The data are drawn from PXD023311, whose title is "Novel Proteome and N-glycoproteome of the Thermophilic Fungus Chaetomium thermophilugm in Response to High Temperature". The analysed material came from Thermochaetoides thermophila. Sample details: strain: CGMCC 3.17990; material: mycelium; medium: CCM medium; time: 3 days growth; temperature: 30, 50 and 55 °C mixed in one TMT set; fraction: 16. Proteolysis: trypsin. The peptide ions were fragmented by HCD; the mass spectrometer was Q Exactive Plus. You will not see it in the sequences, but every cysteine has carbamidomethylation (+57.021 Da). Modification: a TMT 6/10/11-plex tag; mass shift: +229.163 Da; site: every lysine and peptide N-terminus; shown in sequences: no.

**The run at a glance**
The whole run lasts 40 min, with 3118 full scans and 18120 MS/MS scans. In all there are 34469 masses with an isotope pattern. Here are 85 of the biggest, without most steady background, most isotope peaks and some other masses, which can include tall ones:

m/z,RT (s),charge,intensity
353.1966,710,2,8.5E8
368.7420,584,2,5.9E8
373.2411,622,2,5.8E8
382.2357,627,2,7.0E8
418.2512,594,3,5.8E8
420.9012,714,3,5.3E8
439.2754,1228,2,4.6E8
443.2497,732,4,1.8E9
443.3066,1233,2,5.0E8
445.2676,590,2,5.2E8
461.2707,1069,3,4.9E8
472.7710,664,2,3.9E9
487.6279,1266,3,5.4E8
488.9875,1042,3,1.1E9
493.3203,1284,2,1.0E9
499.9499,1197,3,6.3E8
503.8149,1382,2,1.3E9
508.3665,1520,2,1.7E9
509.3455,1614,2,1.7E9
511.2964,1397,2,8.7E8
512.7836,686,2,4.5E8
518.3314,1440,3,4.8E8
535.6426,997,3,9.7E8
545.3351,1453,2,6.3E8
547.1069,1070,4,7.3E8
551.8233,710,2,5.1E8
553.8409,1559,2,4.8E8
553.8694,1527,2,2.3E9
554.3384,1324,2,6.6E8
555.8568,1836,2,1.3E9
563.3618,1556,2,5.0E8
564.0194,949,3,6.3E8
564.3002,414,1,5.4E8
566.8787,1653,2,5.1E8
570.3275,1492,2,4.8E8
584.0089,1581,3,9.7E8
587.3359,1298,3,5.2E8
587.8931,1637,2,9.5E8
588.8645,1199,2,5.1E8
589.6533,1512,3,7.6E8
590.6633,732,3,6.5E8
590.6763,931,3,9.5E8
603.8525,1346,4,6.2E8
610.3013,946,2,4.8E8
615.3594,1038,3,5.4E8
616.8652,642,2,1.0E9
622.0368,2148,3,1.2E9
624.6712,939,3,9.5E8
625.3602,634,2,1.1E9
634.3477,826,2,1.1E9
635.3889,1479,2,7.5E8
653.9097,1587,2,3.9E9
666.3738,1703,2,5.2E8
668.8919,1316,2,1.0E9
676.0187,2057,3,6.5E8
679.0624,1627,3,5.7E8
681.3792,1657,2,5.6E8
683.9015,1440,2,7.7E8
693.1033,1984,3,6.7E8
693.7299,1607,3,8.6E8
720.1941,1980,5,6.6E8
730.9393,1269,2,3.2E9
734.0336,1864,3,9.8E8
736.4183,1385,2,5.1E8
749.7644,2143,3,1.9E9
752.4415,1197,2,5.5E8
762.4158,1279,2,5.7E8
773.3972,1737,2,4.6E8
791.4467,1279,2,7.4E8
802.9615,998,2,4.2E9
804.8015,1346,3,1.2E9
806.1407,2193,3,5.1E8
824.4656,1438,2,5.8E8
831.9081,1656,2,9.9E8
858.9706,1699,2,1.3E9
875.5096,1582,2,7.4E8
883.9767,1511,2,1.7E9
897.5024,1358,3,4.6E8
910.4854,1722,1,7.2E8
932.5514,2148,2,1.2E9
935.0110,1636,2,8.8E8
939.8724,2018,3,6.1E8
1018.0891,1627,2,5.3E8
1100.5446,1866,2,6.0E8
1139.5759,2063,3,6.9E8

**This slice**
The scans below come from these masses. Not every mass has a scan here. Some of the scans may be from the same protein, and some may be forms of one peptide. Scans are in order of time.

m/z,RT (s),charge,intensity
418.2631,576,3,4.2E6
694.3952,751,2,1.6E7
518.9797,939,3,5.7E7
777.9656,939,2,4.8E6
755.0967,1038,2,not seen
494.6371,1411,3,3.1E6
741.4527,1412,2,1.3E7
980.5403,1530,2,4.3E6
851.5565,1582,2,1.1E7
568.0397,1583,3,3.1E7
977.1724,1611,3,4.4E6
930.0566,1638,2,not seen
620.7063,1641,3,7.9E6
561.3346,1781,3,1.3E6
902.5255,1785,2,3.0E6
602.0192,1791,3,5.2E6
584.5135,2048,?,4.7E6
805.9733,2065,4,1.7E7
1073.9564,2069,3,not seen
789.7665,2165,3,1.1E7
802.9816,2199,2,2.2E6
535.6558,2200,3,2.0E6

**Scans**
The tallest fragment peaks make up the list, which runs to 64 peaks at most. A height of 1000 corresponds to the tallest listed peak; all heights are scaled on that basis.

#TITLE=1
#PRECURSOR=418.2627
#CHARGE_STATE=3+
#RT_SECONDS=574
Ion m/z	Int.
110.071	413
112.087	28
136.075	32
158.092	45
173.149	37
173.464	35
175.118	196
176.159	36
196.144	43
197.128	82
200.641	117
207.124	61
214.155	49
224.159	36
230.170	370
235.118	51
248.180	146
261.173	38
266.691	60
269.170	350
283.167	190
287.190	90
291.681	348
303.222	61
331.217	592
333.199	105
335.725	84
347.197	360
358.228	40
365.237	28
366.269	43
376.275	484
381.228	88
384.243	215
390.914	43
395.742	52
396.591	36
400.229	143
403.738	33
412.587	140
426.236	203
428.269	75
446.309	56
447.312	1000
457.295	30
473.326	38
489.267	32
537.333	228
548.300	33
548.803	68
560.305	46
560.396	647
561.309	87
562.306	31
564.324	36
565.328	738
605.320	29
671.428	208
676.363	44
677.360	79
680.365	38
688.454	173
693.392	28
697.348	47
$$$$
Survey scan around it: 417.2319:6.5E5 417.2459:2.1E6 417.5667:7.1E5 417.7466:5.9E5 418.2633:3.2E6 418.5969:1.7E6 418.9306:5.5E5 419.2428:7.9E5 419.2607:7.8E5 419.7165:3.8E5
Ions assigned: Imm-H (110.071), internal PH-CO (207.124), y2(2+) (224.159), tag ion (230.170), internal PH (235.118), b3(2+) (283.167), a1 (303.222), b1 (331.217), b4(2+) (347.197), y1 (376.275), b5(2+) (403.738), parent-NH3(3+) (412.587), b2 (428.269), y2 (447.312), a3 (537.333), y3 (560.396), b3 (565.328), y4-NH3 (671.428), b4-NH3 (676.363), y4 (688.454), b4 (693.392)
Top candidate: TPHQLAK, probability 0.99

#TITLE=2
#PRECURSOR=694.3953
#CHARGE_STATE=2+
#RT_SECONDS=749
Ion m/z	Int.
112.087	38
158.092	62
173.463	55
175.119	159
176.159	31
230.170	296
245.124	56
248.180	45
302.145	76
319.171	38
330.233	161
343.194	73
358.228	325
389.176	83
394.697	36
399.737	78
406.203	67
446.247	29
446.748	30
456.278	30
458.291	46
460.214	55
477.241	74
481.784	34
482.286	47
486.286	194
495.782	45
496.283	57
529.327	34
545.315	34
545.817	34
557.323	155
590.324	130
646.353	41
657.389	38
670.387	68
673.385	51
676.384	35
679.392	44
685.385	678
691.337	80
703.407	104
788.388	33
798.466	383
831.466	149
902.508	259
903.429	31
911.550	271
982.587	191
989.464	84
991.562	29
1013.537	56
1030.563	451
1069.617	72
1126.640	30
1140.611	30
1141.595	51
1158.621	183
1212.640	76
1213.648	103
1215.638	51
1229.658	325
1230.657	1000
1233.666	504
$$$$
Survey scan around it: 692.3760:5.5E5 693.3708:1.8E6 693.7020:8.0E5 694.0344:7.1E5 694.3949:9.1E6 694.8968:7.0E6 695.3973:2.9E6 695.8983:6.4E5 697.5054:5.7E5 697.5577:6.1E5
Ions assigned: Imm-R-NH3 (112.087), y1-NH3 (158.092), y1 (175.119), tag ion (230.170), y2-NH3 (245.124), y3-NH3 (302.145), y3 (319.171), a1 (330.233), b1 (358.228), y4-NH3 (389.176), y4 (406.203), a2 (458.291), y5-NH3 (460.214), y5 (477.241), b2 (486.286), a3 (529.327), b3 (557.323), y6 (590.324), a4 (657.389), b4 (685.385), y7 (703.407), b5 (798.466), y8 (831.466), y9 (902.508), b6 (911.550), b7 (982.587), y10-NH3 (1013.537), y10 (1030.563), b8 (1069.617), b9 (1126.640)
Top candidate: QQAQILASGSR, probability 0.99

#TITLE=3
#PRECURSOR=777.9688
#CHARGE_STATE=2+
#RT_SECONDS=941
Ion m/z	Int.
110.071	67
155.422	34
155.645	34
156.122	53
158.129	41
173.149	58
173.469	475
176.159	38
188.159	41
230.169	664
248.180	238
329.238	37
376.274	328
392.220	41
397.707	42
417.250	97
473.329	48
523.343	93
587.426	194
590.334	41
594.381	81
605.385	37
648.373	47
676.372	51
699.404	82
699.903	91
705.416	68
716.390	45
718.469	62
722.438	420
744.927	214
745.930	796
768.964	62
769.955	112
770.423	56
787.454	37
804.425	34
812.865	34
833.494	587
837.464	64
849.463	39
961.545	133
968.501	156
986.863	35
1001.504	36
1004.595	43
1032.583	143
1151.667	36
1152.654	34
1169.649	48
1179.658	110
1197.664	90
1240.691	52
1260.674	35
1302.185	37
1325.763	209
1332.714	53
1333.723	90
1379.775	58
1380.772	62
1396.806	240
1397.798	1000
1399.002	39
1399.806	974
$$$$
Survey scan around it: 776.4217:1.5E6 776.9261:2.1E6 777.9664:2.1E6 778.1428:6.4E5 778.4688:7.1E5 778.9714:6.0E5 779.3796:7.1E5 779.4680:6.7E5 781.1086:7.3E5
Ions assigned: tag ion (230.169), y1 (376.274), y2 (523.343), b1 (587.426), b6(2+) (590.334), y3 (594.381), y4-NH3 (705.416), b2 (718.469), y4 (722.438), parent-H2O(2+) (768.964), b3 (833.494), y5 (837.464), b4 (961.545), y6 (968.501), a5 (1004.595), b5 (1032.583), a6 (1151.667), b6 (1179.658)
Top candidate: KMDQAFK, probability 0.99

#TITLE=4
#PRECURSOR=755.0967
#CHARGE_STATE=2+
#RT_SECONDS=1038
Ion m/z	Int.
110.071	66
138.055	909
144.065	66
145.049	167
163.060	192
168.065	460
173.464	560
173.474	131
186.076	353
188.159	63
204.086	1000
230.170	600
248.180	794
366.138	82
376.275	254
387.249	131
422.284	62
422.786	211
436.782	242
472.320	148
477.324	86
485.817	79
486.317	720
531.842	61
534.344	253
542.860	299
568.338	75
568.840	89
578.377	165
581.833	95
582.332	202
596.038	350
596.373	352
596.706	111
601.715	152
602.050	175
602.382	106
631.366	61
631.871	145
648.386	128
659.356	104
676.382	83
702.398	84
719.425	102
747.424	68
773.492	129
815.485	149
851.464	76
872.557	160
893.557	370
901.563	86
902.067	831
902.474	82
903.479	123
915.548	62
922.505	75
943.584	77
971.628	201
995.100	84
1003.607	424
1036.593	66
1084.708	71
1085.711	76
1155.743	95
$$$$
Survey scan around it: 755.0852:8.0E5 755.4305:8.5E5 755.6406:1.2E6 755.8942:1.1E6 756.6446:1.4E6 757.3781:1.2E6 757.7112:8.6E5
Ions assigned: nothing assigned
Top candidate: unknown

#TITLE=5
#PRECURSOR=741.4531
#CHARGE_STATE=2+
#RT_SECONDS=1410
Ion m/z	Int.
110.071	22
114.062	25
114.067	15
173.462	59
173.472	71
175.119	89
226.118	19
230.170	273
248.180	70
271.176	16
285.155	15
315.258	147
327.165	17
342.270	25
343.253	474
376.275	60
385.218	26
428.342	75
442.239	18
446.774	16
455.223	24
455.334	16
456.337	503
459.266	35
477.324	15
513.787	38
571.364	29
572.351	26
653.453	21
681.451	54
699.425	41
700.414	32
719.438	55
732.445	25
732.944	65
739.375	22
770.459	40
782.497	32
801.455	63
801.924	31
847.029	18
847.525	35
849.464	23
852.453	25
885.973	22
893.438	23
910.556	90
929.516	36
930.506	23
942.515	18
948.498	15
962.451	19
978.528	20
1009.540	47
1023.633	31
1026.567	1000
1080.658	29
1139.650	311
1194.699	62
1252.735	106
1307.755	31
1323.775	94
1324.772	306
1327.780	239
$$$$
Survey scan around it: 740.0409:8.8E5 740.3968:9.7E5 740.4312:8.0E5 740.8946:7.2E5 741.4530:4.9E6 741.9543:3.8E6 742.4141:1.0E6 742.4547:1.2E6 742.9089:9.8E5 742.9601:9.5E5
Ions assigned: y1 (175.119), internal PQ (226.118), tag ion (230.170), y2-NH3 (271.176), internal IGN (285.155), a1 (315.258), internal PQT (327.165), b1 (343.253), y3-NH3 (385.218), a2 (428.342), y4-NH3 (442.239), internal PQTQ (455.223), b2 (456.337), y4 (459.266), y9(2+) (513.787), y5 (572.351), a4 (653.453), b4 (681.451), y6 (700.414), parent-H2O(2+) (732.445), parent-NH3(2+) (732.944), b5 (782.497), y7 (801.455), b6 (910.556), y8 (929.516), y9-NH3 (1009.540), b7 (1023.633), y9 (1026.567), b8 (1080.658), y10 (1139.650), b9 (1194.699)
Top candidate: LLPQTQIGNIR, probability 0.99

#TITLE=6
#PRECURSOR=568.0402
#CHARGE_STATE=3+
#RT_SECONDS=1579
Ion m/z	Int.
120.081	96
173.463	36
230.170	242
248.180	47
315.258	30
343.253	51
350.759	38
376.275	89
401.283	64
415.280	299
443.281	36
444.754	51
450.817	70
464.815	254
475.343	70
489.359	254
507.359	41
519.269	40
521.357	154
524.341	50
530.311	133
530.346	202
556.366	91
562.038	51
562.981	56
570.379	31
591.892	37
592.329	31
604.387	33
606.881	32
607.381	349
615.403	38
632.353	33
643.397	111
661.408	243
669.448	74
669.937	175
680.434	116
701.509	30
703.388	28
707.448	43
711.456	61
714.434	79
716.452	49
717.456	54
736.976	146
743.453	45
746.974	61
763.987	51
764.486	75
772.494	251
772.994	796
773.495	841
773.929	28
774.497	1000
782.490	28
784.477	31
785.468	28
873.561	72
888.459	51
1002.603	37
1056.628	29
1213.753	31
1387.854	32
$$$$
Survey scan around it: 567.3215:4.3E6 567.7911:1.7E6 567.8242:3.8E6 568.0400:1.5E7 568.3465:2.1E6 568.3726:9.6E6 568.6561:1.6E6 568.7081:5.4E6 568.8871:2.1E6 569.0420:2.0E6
Ions assigned: tag ion (230.170), a1 (315.258), b1 (343.253), b2(2+) (350.759), b3(2+) (415.280), b4(2+) (464.815), y2 (489.359), b5(2+) (521.357), internal GDK (530.311), parent-H2O(3+) (562.038), y3 (604.387), b7(2+) (607.381), y4-H2O (643.397), y4 (661.408), y8(2+) (680.434), y5 (774.497), y6 (873.561), y7 (1002.603), b7 (1213.753)
Top candidate: LKEVLGDKL, probability 0.99
Another precursor seems to contribute: AALSSGGDLAIAAMAR, charge 3, m/z 568.65; its peaks: y5 (519.269), y6 (632.353), y7 (703.388), b8 (888.459)

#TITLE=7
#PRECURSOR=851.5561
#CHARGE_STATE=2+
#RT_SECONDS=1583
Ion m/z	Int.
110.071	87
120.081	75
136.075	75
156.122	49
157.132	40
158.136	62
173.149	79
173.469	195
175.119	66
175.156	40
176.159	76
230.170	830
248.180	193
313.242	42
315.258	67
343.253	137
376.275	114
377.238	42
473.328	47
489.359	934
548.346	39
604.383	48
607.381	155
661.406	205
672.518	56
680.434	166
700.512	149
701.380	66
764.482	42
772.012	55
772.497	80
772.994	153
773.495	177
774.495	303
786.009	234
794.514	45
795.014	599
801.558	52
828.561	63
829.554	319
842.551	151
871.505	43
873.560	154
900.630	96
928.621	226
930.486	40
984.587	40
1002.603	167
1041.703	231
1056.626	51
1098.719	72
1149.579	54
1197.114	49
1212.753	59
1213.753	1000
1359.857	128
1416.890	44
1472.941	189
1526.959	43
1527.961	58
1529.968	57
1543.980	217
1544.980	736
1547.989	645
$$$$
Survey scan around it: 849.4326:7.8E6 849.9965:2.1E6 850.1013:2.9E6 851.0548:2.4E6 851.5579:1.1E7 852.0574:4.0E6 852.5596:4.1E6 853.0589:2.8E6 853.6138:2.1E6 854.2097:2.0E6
Same neutral mass as scan 6, at another charge and at about the same time. Recurring here: that scan's b7(2+), y2, y3, y4, y5, y6, y7 and y8(2+).
Ions assigned: tag ion (230.170), a1 (315.258), b1 (343.253), y2 (489.359), y3 (604.383), b7(2+) (607.381), y4 (661.406), a2 (672.518), y8(2+) (680.434), b2 (700.512), y5 (774.495), b8(2+) (786.009), a3 (801.558), b3 (829.554), parent-H2O(2+) (842.551), y6 (873.560), a4 (900.630), b4 (928.621), y7-H2O (984.587), y7 (1002.603), b5 (1041.703), b6 (1098.719), b7 (1213.753), y8 (1359.857)
Top candidate: LKEVLGDKL, probability 0.99

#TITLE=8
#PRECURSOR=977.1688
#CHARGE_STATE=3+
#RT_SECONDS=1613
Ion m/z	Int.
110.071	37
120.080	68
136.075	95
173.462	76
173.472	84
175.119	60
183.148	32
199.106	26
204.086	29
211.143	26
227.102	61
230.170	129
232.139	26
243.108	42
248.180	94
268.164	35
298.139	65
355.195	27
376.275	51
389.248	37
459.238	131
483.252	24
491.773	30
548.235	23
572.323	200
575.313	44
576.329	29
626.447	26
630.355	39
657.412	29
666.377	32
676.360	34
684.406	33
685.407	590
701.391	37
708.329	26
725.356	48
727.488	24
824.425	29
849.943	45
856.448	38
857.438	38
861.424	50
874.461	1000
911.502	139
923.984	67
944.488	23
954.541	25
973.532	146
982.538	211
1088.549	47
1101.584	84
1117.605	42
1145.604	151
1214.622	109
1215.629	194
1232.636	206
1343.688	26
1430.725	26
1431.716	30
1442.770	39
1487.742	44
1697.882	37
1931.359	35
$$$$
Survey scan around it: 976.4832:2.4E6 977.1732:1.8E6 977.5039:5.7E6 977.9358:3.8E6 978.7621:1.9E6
Ions assigned: Imm-Y (136.075), y1 (175.119), internal LP-CO (183.148), internal PT (199.106), internal LP (211.143), internal PE (227.102), tag ion (230.170), internal QN (243.108), internal PLG (268.164), internal PEA (298.139), internal SPLG (355.195), y3 (389.248), b2 (459.238), internal PLGSQ (483.252), internal PEAYS (548.235), b3 (572.323), y5 (575.313), a4 (657.412), y6 (676.360), b4 (685.407), y23(3+) (824.425), y8-H2O (856.448), y8-NH3 (857.438), y8 (874.461), b6 (911.502), a7 (954.541), y9 (973.532), b7 (982.538), y10 (1101.584), a8 (1117.605), b8 (1145.604), b9-H2O (1214.622), y11 (1215.629), b9 (1232.636), y12 (1343.688), y13 (1430.725), b11 (1442.770), y14 (1487.742), y16 (1697.882)
Top candidate: NDILPEAYSPLGSQNQVPTTGETLR, probability 0.99

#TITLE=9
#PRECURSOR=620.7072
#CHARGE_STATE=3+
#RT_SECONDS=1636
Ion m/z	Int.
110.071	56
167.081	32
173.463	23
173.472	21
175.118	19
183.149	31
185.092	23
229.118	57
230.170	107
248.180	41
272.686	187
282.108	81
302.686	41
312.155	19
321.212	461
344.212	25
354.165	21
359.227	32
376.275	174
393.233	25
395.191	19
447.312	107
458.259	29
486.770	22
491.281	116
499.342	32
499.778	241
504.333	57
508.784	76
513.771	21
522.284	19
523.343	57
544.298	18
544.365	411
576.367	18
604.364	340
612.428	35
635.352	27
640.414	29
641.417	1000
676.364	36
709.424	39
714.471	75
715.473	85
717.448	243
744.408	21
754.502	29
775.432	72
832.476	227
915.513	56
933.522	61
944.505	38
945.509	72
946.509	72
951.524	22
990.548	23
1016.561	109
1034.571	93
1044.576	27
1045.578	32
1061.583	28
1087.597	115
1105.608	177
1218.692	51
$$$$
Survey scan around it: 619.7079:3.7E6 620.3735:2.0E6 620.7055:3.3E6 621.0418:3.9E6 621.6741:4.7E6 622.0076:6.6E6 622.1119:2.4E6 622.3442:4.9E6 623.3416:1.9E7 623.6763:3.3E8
Ions assigned: internal ID (229.118), tag ion (230.170), y3(2+) (272.686), y4(2+) (321.212), b1 (344.212), y1 (376.275), y2 (447.312), b2 (491.281), y3 (544.365), a3 (576.367), b3 (604.364), y4 (641.417), b4 (717.448), y5 (754.502), b5 (832.476), b6-H2O (915.513), b6 (933.522), b7-H2O (1016.561), b7 (1034.571), b8-H2O (1087.597), b8 (1105.608), b9 (1218.692)
Top candidate: NFIIDTTAIPPAK picked at isotope +1, probability 0.99

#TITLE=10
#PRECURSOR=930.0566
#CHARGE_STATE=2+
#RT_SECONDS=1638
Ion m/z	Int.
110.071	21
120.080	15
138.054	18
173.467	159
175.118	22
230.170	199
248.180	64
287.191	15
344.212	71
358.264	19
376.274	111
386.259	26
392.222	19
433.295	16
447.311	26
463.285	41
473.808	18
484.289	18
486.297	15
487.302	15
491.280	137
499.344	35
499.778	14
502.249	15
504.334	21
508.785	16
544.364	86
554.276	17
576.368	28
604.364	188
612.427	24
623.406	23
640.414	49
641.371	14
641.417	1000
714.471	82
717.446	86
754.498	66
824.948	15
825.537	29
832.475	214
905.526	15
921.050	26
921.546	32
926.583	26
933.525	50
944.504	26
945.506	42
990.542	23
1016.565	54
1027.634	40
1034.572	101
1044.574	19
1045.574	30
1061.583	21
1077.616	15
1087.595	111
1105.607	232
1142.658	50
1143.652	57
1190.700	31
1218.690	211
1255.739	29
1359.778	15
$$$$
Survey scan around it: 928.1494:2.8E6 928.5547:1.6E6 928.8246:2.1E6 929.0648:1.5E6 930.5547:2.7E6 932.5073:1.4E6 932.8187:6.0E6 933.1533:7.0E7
Ions assigned: Imm-F (120.080), tag ion (230.170), b1 (344.212), y1-H2O (358.264), y1 (376.274), y2 (447.311), a2 (463.285), b2 (491.280), y3 (544.364), a3 (576.368), b3 (604.364), y4-H2O (623.406), y4 (641.417), b4 (717.446), y5 (754.498), y6 (825.537), b5 (832.475), a6 (905.526), parent-H2O(2+) (921.050), parent-NH3(2+) (921.546), y7 (926.583), b6 (933.525), b7-H2O (1016.565), y8 (1027.634), b7 (1034.572), a8 (1077.616), b8-H2O (1087.595), b8 (1105.607), y9 (1142.658), y9+i (1143.652), a9 (1190.700), b9 (1218.690), y10 (1255.739)
Top candidate: NFIIDTTAIPPAK, probability 0.99
Another precursor seems to contribute: GVLLCGDVVPIQK, charge 2, m/z 928.56; its peaks: b2 (386.259), b3 (499.344), y2 (504.334), b4 (612.427), y4 (714.471), b7 (944.504)

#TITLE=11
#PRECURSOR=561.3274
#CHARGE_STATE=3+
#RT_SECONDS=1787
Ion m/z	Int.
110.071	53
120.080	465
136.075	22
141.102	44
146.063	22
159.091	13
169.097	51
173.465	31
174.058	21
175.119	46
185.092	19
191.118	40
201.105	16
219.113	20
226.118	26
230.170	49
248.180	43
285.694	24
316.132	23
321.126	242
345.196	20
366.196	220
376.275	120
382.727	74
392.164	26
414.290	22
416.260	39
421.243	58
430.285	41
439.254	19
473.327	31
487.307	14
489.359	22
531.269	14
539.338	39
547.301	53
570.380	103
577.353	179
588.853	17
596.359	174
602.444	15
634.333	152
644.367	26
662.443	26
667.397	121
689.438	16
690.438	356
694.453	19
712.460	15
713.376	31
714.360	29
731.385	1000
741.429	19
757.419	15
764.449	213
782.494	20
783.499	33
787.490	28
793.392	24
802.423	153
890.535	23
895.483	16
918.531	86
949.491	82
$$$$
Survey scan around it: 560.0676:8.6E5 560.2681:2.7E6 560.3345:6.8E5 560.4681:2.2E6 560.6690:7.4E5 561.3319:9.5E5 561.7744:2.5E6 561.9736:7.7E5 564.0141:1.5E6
Ions assigned: Imm-F (120.080), Imm-Y (136.075), internal PAG (226.118), tag ion (230.170), y1 (376.275), y5(2+) (382.727), b2 (430.285), y2 (539.338), b3 (577.353), y3 (596.359), a4 (662.443), y4 (667.397), b4 (690.438), y5 (764.449), b5 (787.490), a6 (890.535), y6 (895.483), b6 (918.531)
Top candidate: TVFLPMPAGYK, probability 0.99
Another precursor seems to contribute: VDYGEFPDLGLAR, charge 3, m/z 560.96; its peaks: y1 (175.119), y4 (416.260), y6 (644.367), y7 (741.429), b5 (793.392)

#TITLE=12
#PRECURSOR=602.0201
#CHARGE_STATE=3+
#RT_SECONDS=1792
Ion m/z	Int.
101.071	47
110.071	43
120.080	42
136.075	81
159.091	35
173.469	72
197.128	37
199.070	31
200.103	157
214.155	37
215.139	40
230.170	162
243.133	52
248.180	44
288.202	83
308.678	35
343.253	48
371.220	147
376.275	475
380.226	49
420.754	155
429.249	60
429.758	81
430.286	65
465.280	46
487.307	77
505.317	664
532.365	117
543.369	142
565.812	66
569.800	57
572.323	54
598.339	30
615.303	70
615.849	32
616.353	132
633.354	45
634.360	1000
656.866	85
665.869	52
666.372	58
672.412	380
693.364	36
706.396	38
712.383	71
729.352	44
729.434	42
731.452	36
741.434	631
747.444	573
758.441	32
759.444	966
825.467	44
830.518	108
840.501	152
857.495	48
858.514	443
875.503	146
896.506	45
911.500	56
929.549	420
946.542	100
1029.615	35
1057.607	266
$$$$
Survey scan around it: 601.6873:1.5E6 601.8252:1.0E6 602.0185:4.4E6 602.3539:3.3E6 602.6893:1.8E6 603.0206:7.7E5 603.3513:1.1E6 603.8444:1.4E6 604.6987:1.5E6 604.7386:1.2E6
Ions assigned: Imm-Q (101.071), internal AQ (200.103), internal LE-CO (215.139), tag ion (230.170), internal LE (243.133), y3-H2O(2+) (308.678), b1 (343.253), y1 (376.275), y5-H2O(2+) (429.249), b2 (430.286), y2-H2O (487.307), y2 (505.317), b3 (543.369), y3-H2O (616.353), y3 (634.360), b4 (672.412), y4-H2O (729.434), a5 (731.452), b5-H2O (741.434), y4 (747.444), b5 (759.444), a6 (830.518), b6-H2O (840.501), y5-H2O (857.495), b6 (858.514), y5 (875.503), b7 (929.549), y6 (946.542), a8 (1029.615), b8 (1057.607)
Top candidate: LSLESVAQLEEK, probability 0.99

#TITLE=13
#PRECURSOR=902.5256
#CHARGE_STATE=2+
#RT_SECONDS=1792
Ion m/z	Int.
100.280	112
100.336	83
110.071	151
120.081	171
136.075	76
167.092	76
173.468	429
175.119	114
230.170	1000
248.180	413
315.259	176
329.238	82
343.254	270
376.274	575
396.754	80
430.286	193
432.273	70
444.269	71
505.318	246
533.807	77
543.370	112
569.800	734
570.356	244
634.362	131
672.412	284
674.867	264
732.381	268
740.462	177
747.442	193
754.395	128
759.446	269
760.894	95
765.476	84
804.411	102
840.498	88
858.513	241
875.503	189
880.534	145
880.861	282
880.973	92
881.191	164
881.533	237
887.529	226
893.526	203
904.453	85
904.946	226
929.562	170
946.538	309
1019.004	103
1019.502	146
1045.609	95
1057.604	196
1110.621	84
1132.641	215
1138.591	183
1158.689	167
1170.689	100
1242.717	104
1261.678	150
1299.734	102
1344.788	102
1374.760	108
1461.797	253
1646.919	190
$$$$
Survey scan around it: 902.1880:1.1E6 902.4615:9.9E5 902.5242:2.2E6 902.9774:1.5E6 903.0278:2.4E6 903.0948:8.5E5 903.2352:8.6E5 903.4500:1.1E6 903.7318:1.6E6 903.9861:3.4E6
Same neutral mass as scan 12, in a different charge state and at about the same time. The peaks in common include scan 12's b6, b8, y1, y2, y3, y4, y5 and y6.
Ions assigned: tag ion (230.170), a1 (315.259), b1 (343.254), y1 (376.274), b2 (430.286), y2 (505.318), b3 (543.370), y3 (634.362), b4 (672.412), y4 (747.442), b5 (759.446), b6-H2O (840.498), b6 (858.513), y5 (875.503), parent-H2O(2+) (893.526), y6 (946.538), y7 (1045.609), b8 (1057.604), y8 (1132.641), b9 (1170.689), y9 (1261.678), b10 (1299.734), y10 (1374.760), y11 (1461.797)
Top candidate: LSLESVAQLEEK, probability 0.99

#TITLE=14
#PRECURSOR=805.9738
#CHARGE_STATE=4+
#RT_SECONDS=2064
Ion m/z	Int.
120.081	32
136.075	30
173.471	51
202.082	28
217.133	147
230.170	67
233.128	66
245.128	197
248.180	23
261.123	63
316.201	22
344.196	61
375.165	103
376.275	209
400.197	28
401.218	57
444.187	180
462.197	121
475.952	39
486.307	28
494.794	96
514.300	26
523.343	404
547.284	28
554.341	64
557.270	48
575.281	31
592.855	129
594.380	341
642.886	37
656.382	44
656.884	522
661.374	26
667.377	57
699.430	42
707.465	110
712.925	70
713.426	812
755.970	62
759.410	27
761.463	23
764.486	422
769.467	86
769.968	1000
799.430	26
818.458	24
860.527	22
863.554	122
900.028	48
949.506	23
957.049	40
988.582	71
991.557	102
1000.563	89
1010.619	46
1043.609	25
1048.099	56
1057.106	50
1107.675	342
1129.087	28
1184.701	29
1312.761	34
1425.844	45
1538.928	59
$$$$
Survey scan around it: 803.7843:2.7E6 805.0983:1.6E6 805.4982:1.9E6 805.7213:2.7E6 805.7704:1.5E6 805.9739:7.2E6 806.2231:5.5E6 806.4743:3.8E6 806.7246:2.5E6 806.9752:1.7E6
Ions assigned: Imm-F (120.081), Imm-Y (136.075), internal NS (202.082), internal PF-CO (217.133), tag ion (230.170), internal PY-CO (233.128), internal PF (245.128), internal PY (261.123), internal PFV (344.196), internal PYN (375.165), y1 (376.275), internal PFVG (401.218), internal PYNS (462.197), b5(2+) (494.794), internal PFVGL (514.300), y2 (523.343), y8(2+) (554.341), internal PYNSL (575.281), b7(2+) (592.855), y3 (594.380), b8(2+) (656.884), y4 (707.465), b9(2+) (713.426), y5 (764.486), b10(2+) (769.968), b4 (860.527), y6 (863.554), b12(2+) (900.028), b13(2+) (957.049), b5 (988.582), b14-H2O(2+) (991.557), b14(2+) (1000.563), y7 (1010.619), b15-H2O(2+) (1048.099), b15(2+) (1057.106), y8 (1107.675), b7 (1184.701), b8 (1312.761), b9 (1425.844), b10 (1538.928)
Top candidate: SKGEQPVQLLPYNSLPFVGLAFK picked at isotope +1, probability 0.99

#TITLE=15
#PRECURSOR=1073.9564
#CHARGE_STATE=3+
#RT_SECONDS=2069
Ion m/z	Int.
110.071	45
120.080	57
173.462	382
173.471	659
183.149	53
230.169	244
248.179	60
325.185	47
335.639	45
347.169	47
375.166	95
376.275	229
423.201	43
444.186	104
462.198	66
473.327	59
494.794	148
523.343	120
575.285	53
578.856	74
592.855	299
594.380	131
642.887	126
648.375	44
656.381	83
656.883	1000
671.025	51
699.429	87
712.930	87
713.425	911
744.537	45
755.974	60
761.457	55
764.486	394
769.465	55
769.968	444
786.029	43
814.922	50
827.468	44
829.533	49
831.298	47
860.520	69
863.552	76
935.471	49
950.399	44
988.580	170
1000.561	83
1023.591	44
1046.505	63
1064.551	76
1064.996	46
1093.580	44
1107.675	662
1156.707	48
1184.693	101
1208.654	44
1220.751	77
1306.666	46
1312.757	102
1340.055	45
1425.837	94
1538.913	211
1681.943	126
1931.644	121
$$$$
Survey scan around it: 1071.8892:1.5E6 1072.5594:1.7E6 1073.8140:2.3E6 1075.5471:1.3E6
Ions assigned: Imm-F (120.080), tag ion (230.169), internal QPV (325.185), internal PYN (375.166), y1 (376.275), internal PYNS (462.198), b5(2+) (494.794), y2 (523.343), internal PYNSL (575.285), b7(2+) (592.855), y3 (594.380), b8-NH3(2+) (648.375), b8(2+) (656.883), b9(2+) (713.425), b10-NH3(2+) (761.457), y5 (764.486), b10(2+) (769.968), b4 (860.520), y6 (863.552), b5 (988.580), b14(2+) (1000.561), y8 (1107.675), a7 (1156.707), b7 (1184.693), y9 (1220.751), b8 (1312.757), b9 (1425.837), b10 (1538.913), y13 (1681.943)
Top candidate: SKGEQPVQLLPYNSLPFVGLAFK, probability 0.99

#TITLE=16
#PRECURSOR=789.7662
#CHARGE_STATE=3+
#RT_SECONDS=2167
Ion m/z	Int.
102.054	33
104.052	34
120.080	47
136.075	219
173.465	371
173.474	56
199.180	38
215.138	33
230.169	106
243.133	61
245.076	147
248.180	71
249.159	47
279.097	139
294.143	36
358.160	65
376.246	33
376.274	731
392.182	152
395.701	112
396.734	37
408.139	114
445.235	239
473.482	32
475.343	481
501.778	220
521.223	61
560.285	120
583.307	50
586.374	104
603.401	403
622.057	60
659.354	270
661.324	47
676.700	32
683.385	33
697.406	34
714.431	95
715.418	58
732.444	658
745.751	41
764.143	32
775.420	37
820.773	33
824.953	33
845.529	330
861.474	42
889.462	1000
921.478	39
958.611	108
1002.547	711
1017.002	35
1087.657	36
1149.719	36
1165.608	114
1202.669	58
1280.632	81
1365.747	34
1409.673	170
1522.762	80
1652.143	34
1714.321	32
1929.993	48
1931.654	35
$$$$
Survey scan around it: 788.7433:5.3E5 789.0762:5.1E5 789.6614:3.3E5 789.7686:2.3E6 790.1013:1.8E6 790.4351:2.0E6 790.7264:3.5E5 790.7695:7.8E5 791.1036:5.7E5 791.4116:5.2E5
Ions assigned: Imm-E (102.054), Imm-M (104.052), Imm-Y (136.075), internal EL-CO (215.138), tag ion (230.169), internal EL (243.133), internal DE (245.076), internal YD (279.097), internal DEL (358.160), y1 (376.274), internal LYD (392.182), internal YDE (408.139), y2 (475.343), internal LYDE (521.223), b3 (560.285), y3-NH3 (586.374), y3 (603.401), b4 (659.354), y4-H2O (714.431), y4-NH3 (715.418), y4 (732.444), y5 (845.529), b6 (889.462), y6 (958.611), b7 (1002.547), y7 (1087.657), b8 (1165.608), y8 (1202.669), b9 (1280.632), y9 (1365.747), b10 (1409.673), b11 (1522.762)
Top candidate: SQDVMVLYDELIEQVK, probability 0.99

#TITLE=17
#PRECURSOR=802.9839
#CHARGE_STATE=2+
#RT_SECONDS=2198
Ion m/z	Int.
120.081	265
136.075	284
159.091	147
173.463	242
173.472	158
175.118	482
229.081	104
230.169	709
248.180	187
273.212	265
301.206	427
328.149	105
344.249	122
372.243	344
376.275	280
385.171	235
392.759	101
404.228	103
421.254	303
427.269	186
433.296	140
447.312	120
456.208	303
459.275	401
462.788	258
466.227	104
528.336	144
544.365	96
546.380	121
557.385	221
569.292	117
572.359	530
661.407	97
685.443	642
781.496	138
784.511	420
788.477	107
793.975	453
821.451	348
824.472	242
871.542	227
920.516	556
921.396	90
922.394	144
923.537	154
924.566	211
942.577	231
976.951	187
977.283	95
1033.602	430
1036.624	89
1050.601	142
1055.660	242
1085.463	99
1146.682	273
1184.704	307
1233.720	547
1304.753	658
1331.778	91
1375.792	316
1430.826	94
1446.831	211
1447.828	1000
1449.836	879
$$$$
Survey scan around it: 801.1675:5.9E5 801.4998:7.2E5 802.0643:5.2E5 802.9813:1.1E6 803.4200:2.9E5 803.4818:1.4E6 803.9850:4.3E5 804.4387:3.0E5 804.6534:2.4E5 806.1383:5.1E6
Ions assigned: Imm-F (120.081), y1 (175.118), tag ion (230.169), a1 (273.212), b1 (301.206), a2 (344.249), b2 (372.243), y3-NH3 (404.228), y3 (421.254), b3 (459.275), a4 (544.365), b4 (572.359), b5 (685.443), b6 (784.511), parent-H2O(2+) (793.975), y7 (821.451), b7 (871.542), y8 (920.516), b8-H2O (924.566), b8 (942.577), y9 (1033.602), b9 (1055.660), y10 (1146.682), b10 (1184.704), y11 (1233.720), y12 (1304.753), b11 (1331.778)
Top candidate: AASLIVSALEFVR, probability 0.99

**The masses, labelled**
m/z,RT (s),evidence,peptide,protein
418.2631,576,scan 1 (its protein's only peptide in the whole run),TPHQLAK,THUMP domain-containing protein (G0SB11) (rests on one peptide)
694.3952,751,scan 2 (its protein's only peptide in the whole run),QQAQILASGSR,Distal membrane-arm assembly complex protein 1-like domain-containing protein (G0S9B1) (rests on one peptide)
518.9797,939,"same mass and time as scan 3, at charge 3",KMDQAFK,Uridylate kinase (G0SBP9)
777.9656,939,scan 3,KMDQAFK,Uridylate kinase (G0SBP9)
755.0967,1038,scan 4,unknown,-
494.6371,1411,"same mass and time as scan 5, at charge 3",LLPQTQIGNIR,Putative UPF0673 membrane protein (G0S829)
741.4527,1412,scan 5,LLPQTQIGNIR,Putative UPF0673 membrane protein (G0S829)
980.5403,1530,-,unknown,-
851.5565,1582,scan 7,LKEVLGDKL,Uridylate kinase (G0SBP9)
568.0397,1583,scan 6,LKEVLGDKL,Uridylate kinase (G0SBP9)
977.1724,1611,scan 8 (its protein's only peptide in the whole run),NDILPEAYSPLGSQNQVPTTGETLR,NADP-dependent oxidoreductase domain-containing protein (G0S4W2) (rests on one peptide)
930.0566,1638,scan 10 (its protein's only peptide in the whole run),NFIIDTTAIPPAK,"Exo-beta-1,3-glucanase-like protein (G0SAQ5) (rests on one peptide)"
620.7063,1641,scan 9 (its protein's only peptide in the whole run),NFIIDTTAIPPAK picked at isotope +1,"Exo-beta-1,3-glucanase-like protein (G0SAQ5) (rests on one peptide)"
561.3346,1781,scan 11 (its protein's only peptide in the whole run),TVFLPMPAGYK,DNA-directed RNA polymerase III subunit RPC6 (G0SBZ7) (rests on one peptide)
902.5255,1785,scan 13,LSLESVAQLEEK,Putative UPF0673 membrane protein (G0S829)
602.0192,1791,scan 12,LSLESVAQLEEK,Putative UPF0673 membrane protein (G0S829)
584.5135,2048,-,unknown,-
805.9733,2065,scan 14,SKGEQPVQLLPYNSLPFVGLAFK picked at isotope +1,MEF1
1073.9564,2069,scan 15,SKGEQPVQLLPYNSLPFVGLAFK,MEF1
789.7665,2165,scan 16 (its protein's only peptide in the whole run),SQDVMVLYDELIEQVK,Uncharacterized protein (G0SEG8) (rests on one peptide)
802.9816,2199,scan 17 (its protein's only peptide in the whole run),AASLIVSALEFVR,Mitochondrial carnitine acetyltransferase-like protein (G0RY51) (rests on one peptide)
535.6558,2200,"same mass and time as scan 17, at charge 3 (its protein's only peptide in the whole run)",AASLIVSALEFVR,Mitochondrial carnitine acetyltransferase-like protein (G0RY51) (rests on one peptide)

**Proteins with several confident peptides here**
- Scans 3, 6 and 7: 2 peptides of Uridylate kinase (CTHT_0054350, G0SBP9, Chaetomium thermophilum). These scans cover residues 252-258 and 344-352 of its 352 residues.
- Scans 5, 12 and 13: 2 peptides of Putative UPF0673 membrane protein (CTHT_0029170, G0S829, Chaetomium thermophilum). These scans cover residues 163-174 and 317-327 of its 501 residues.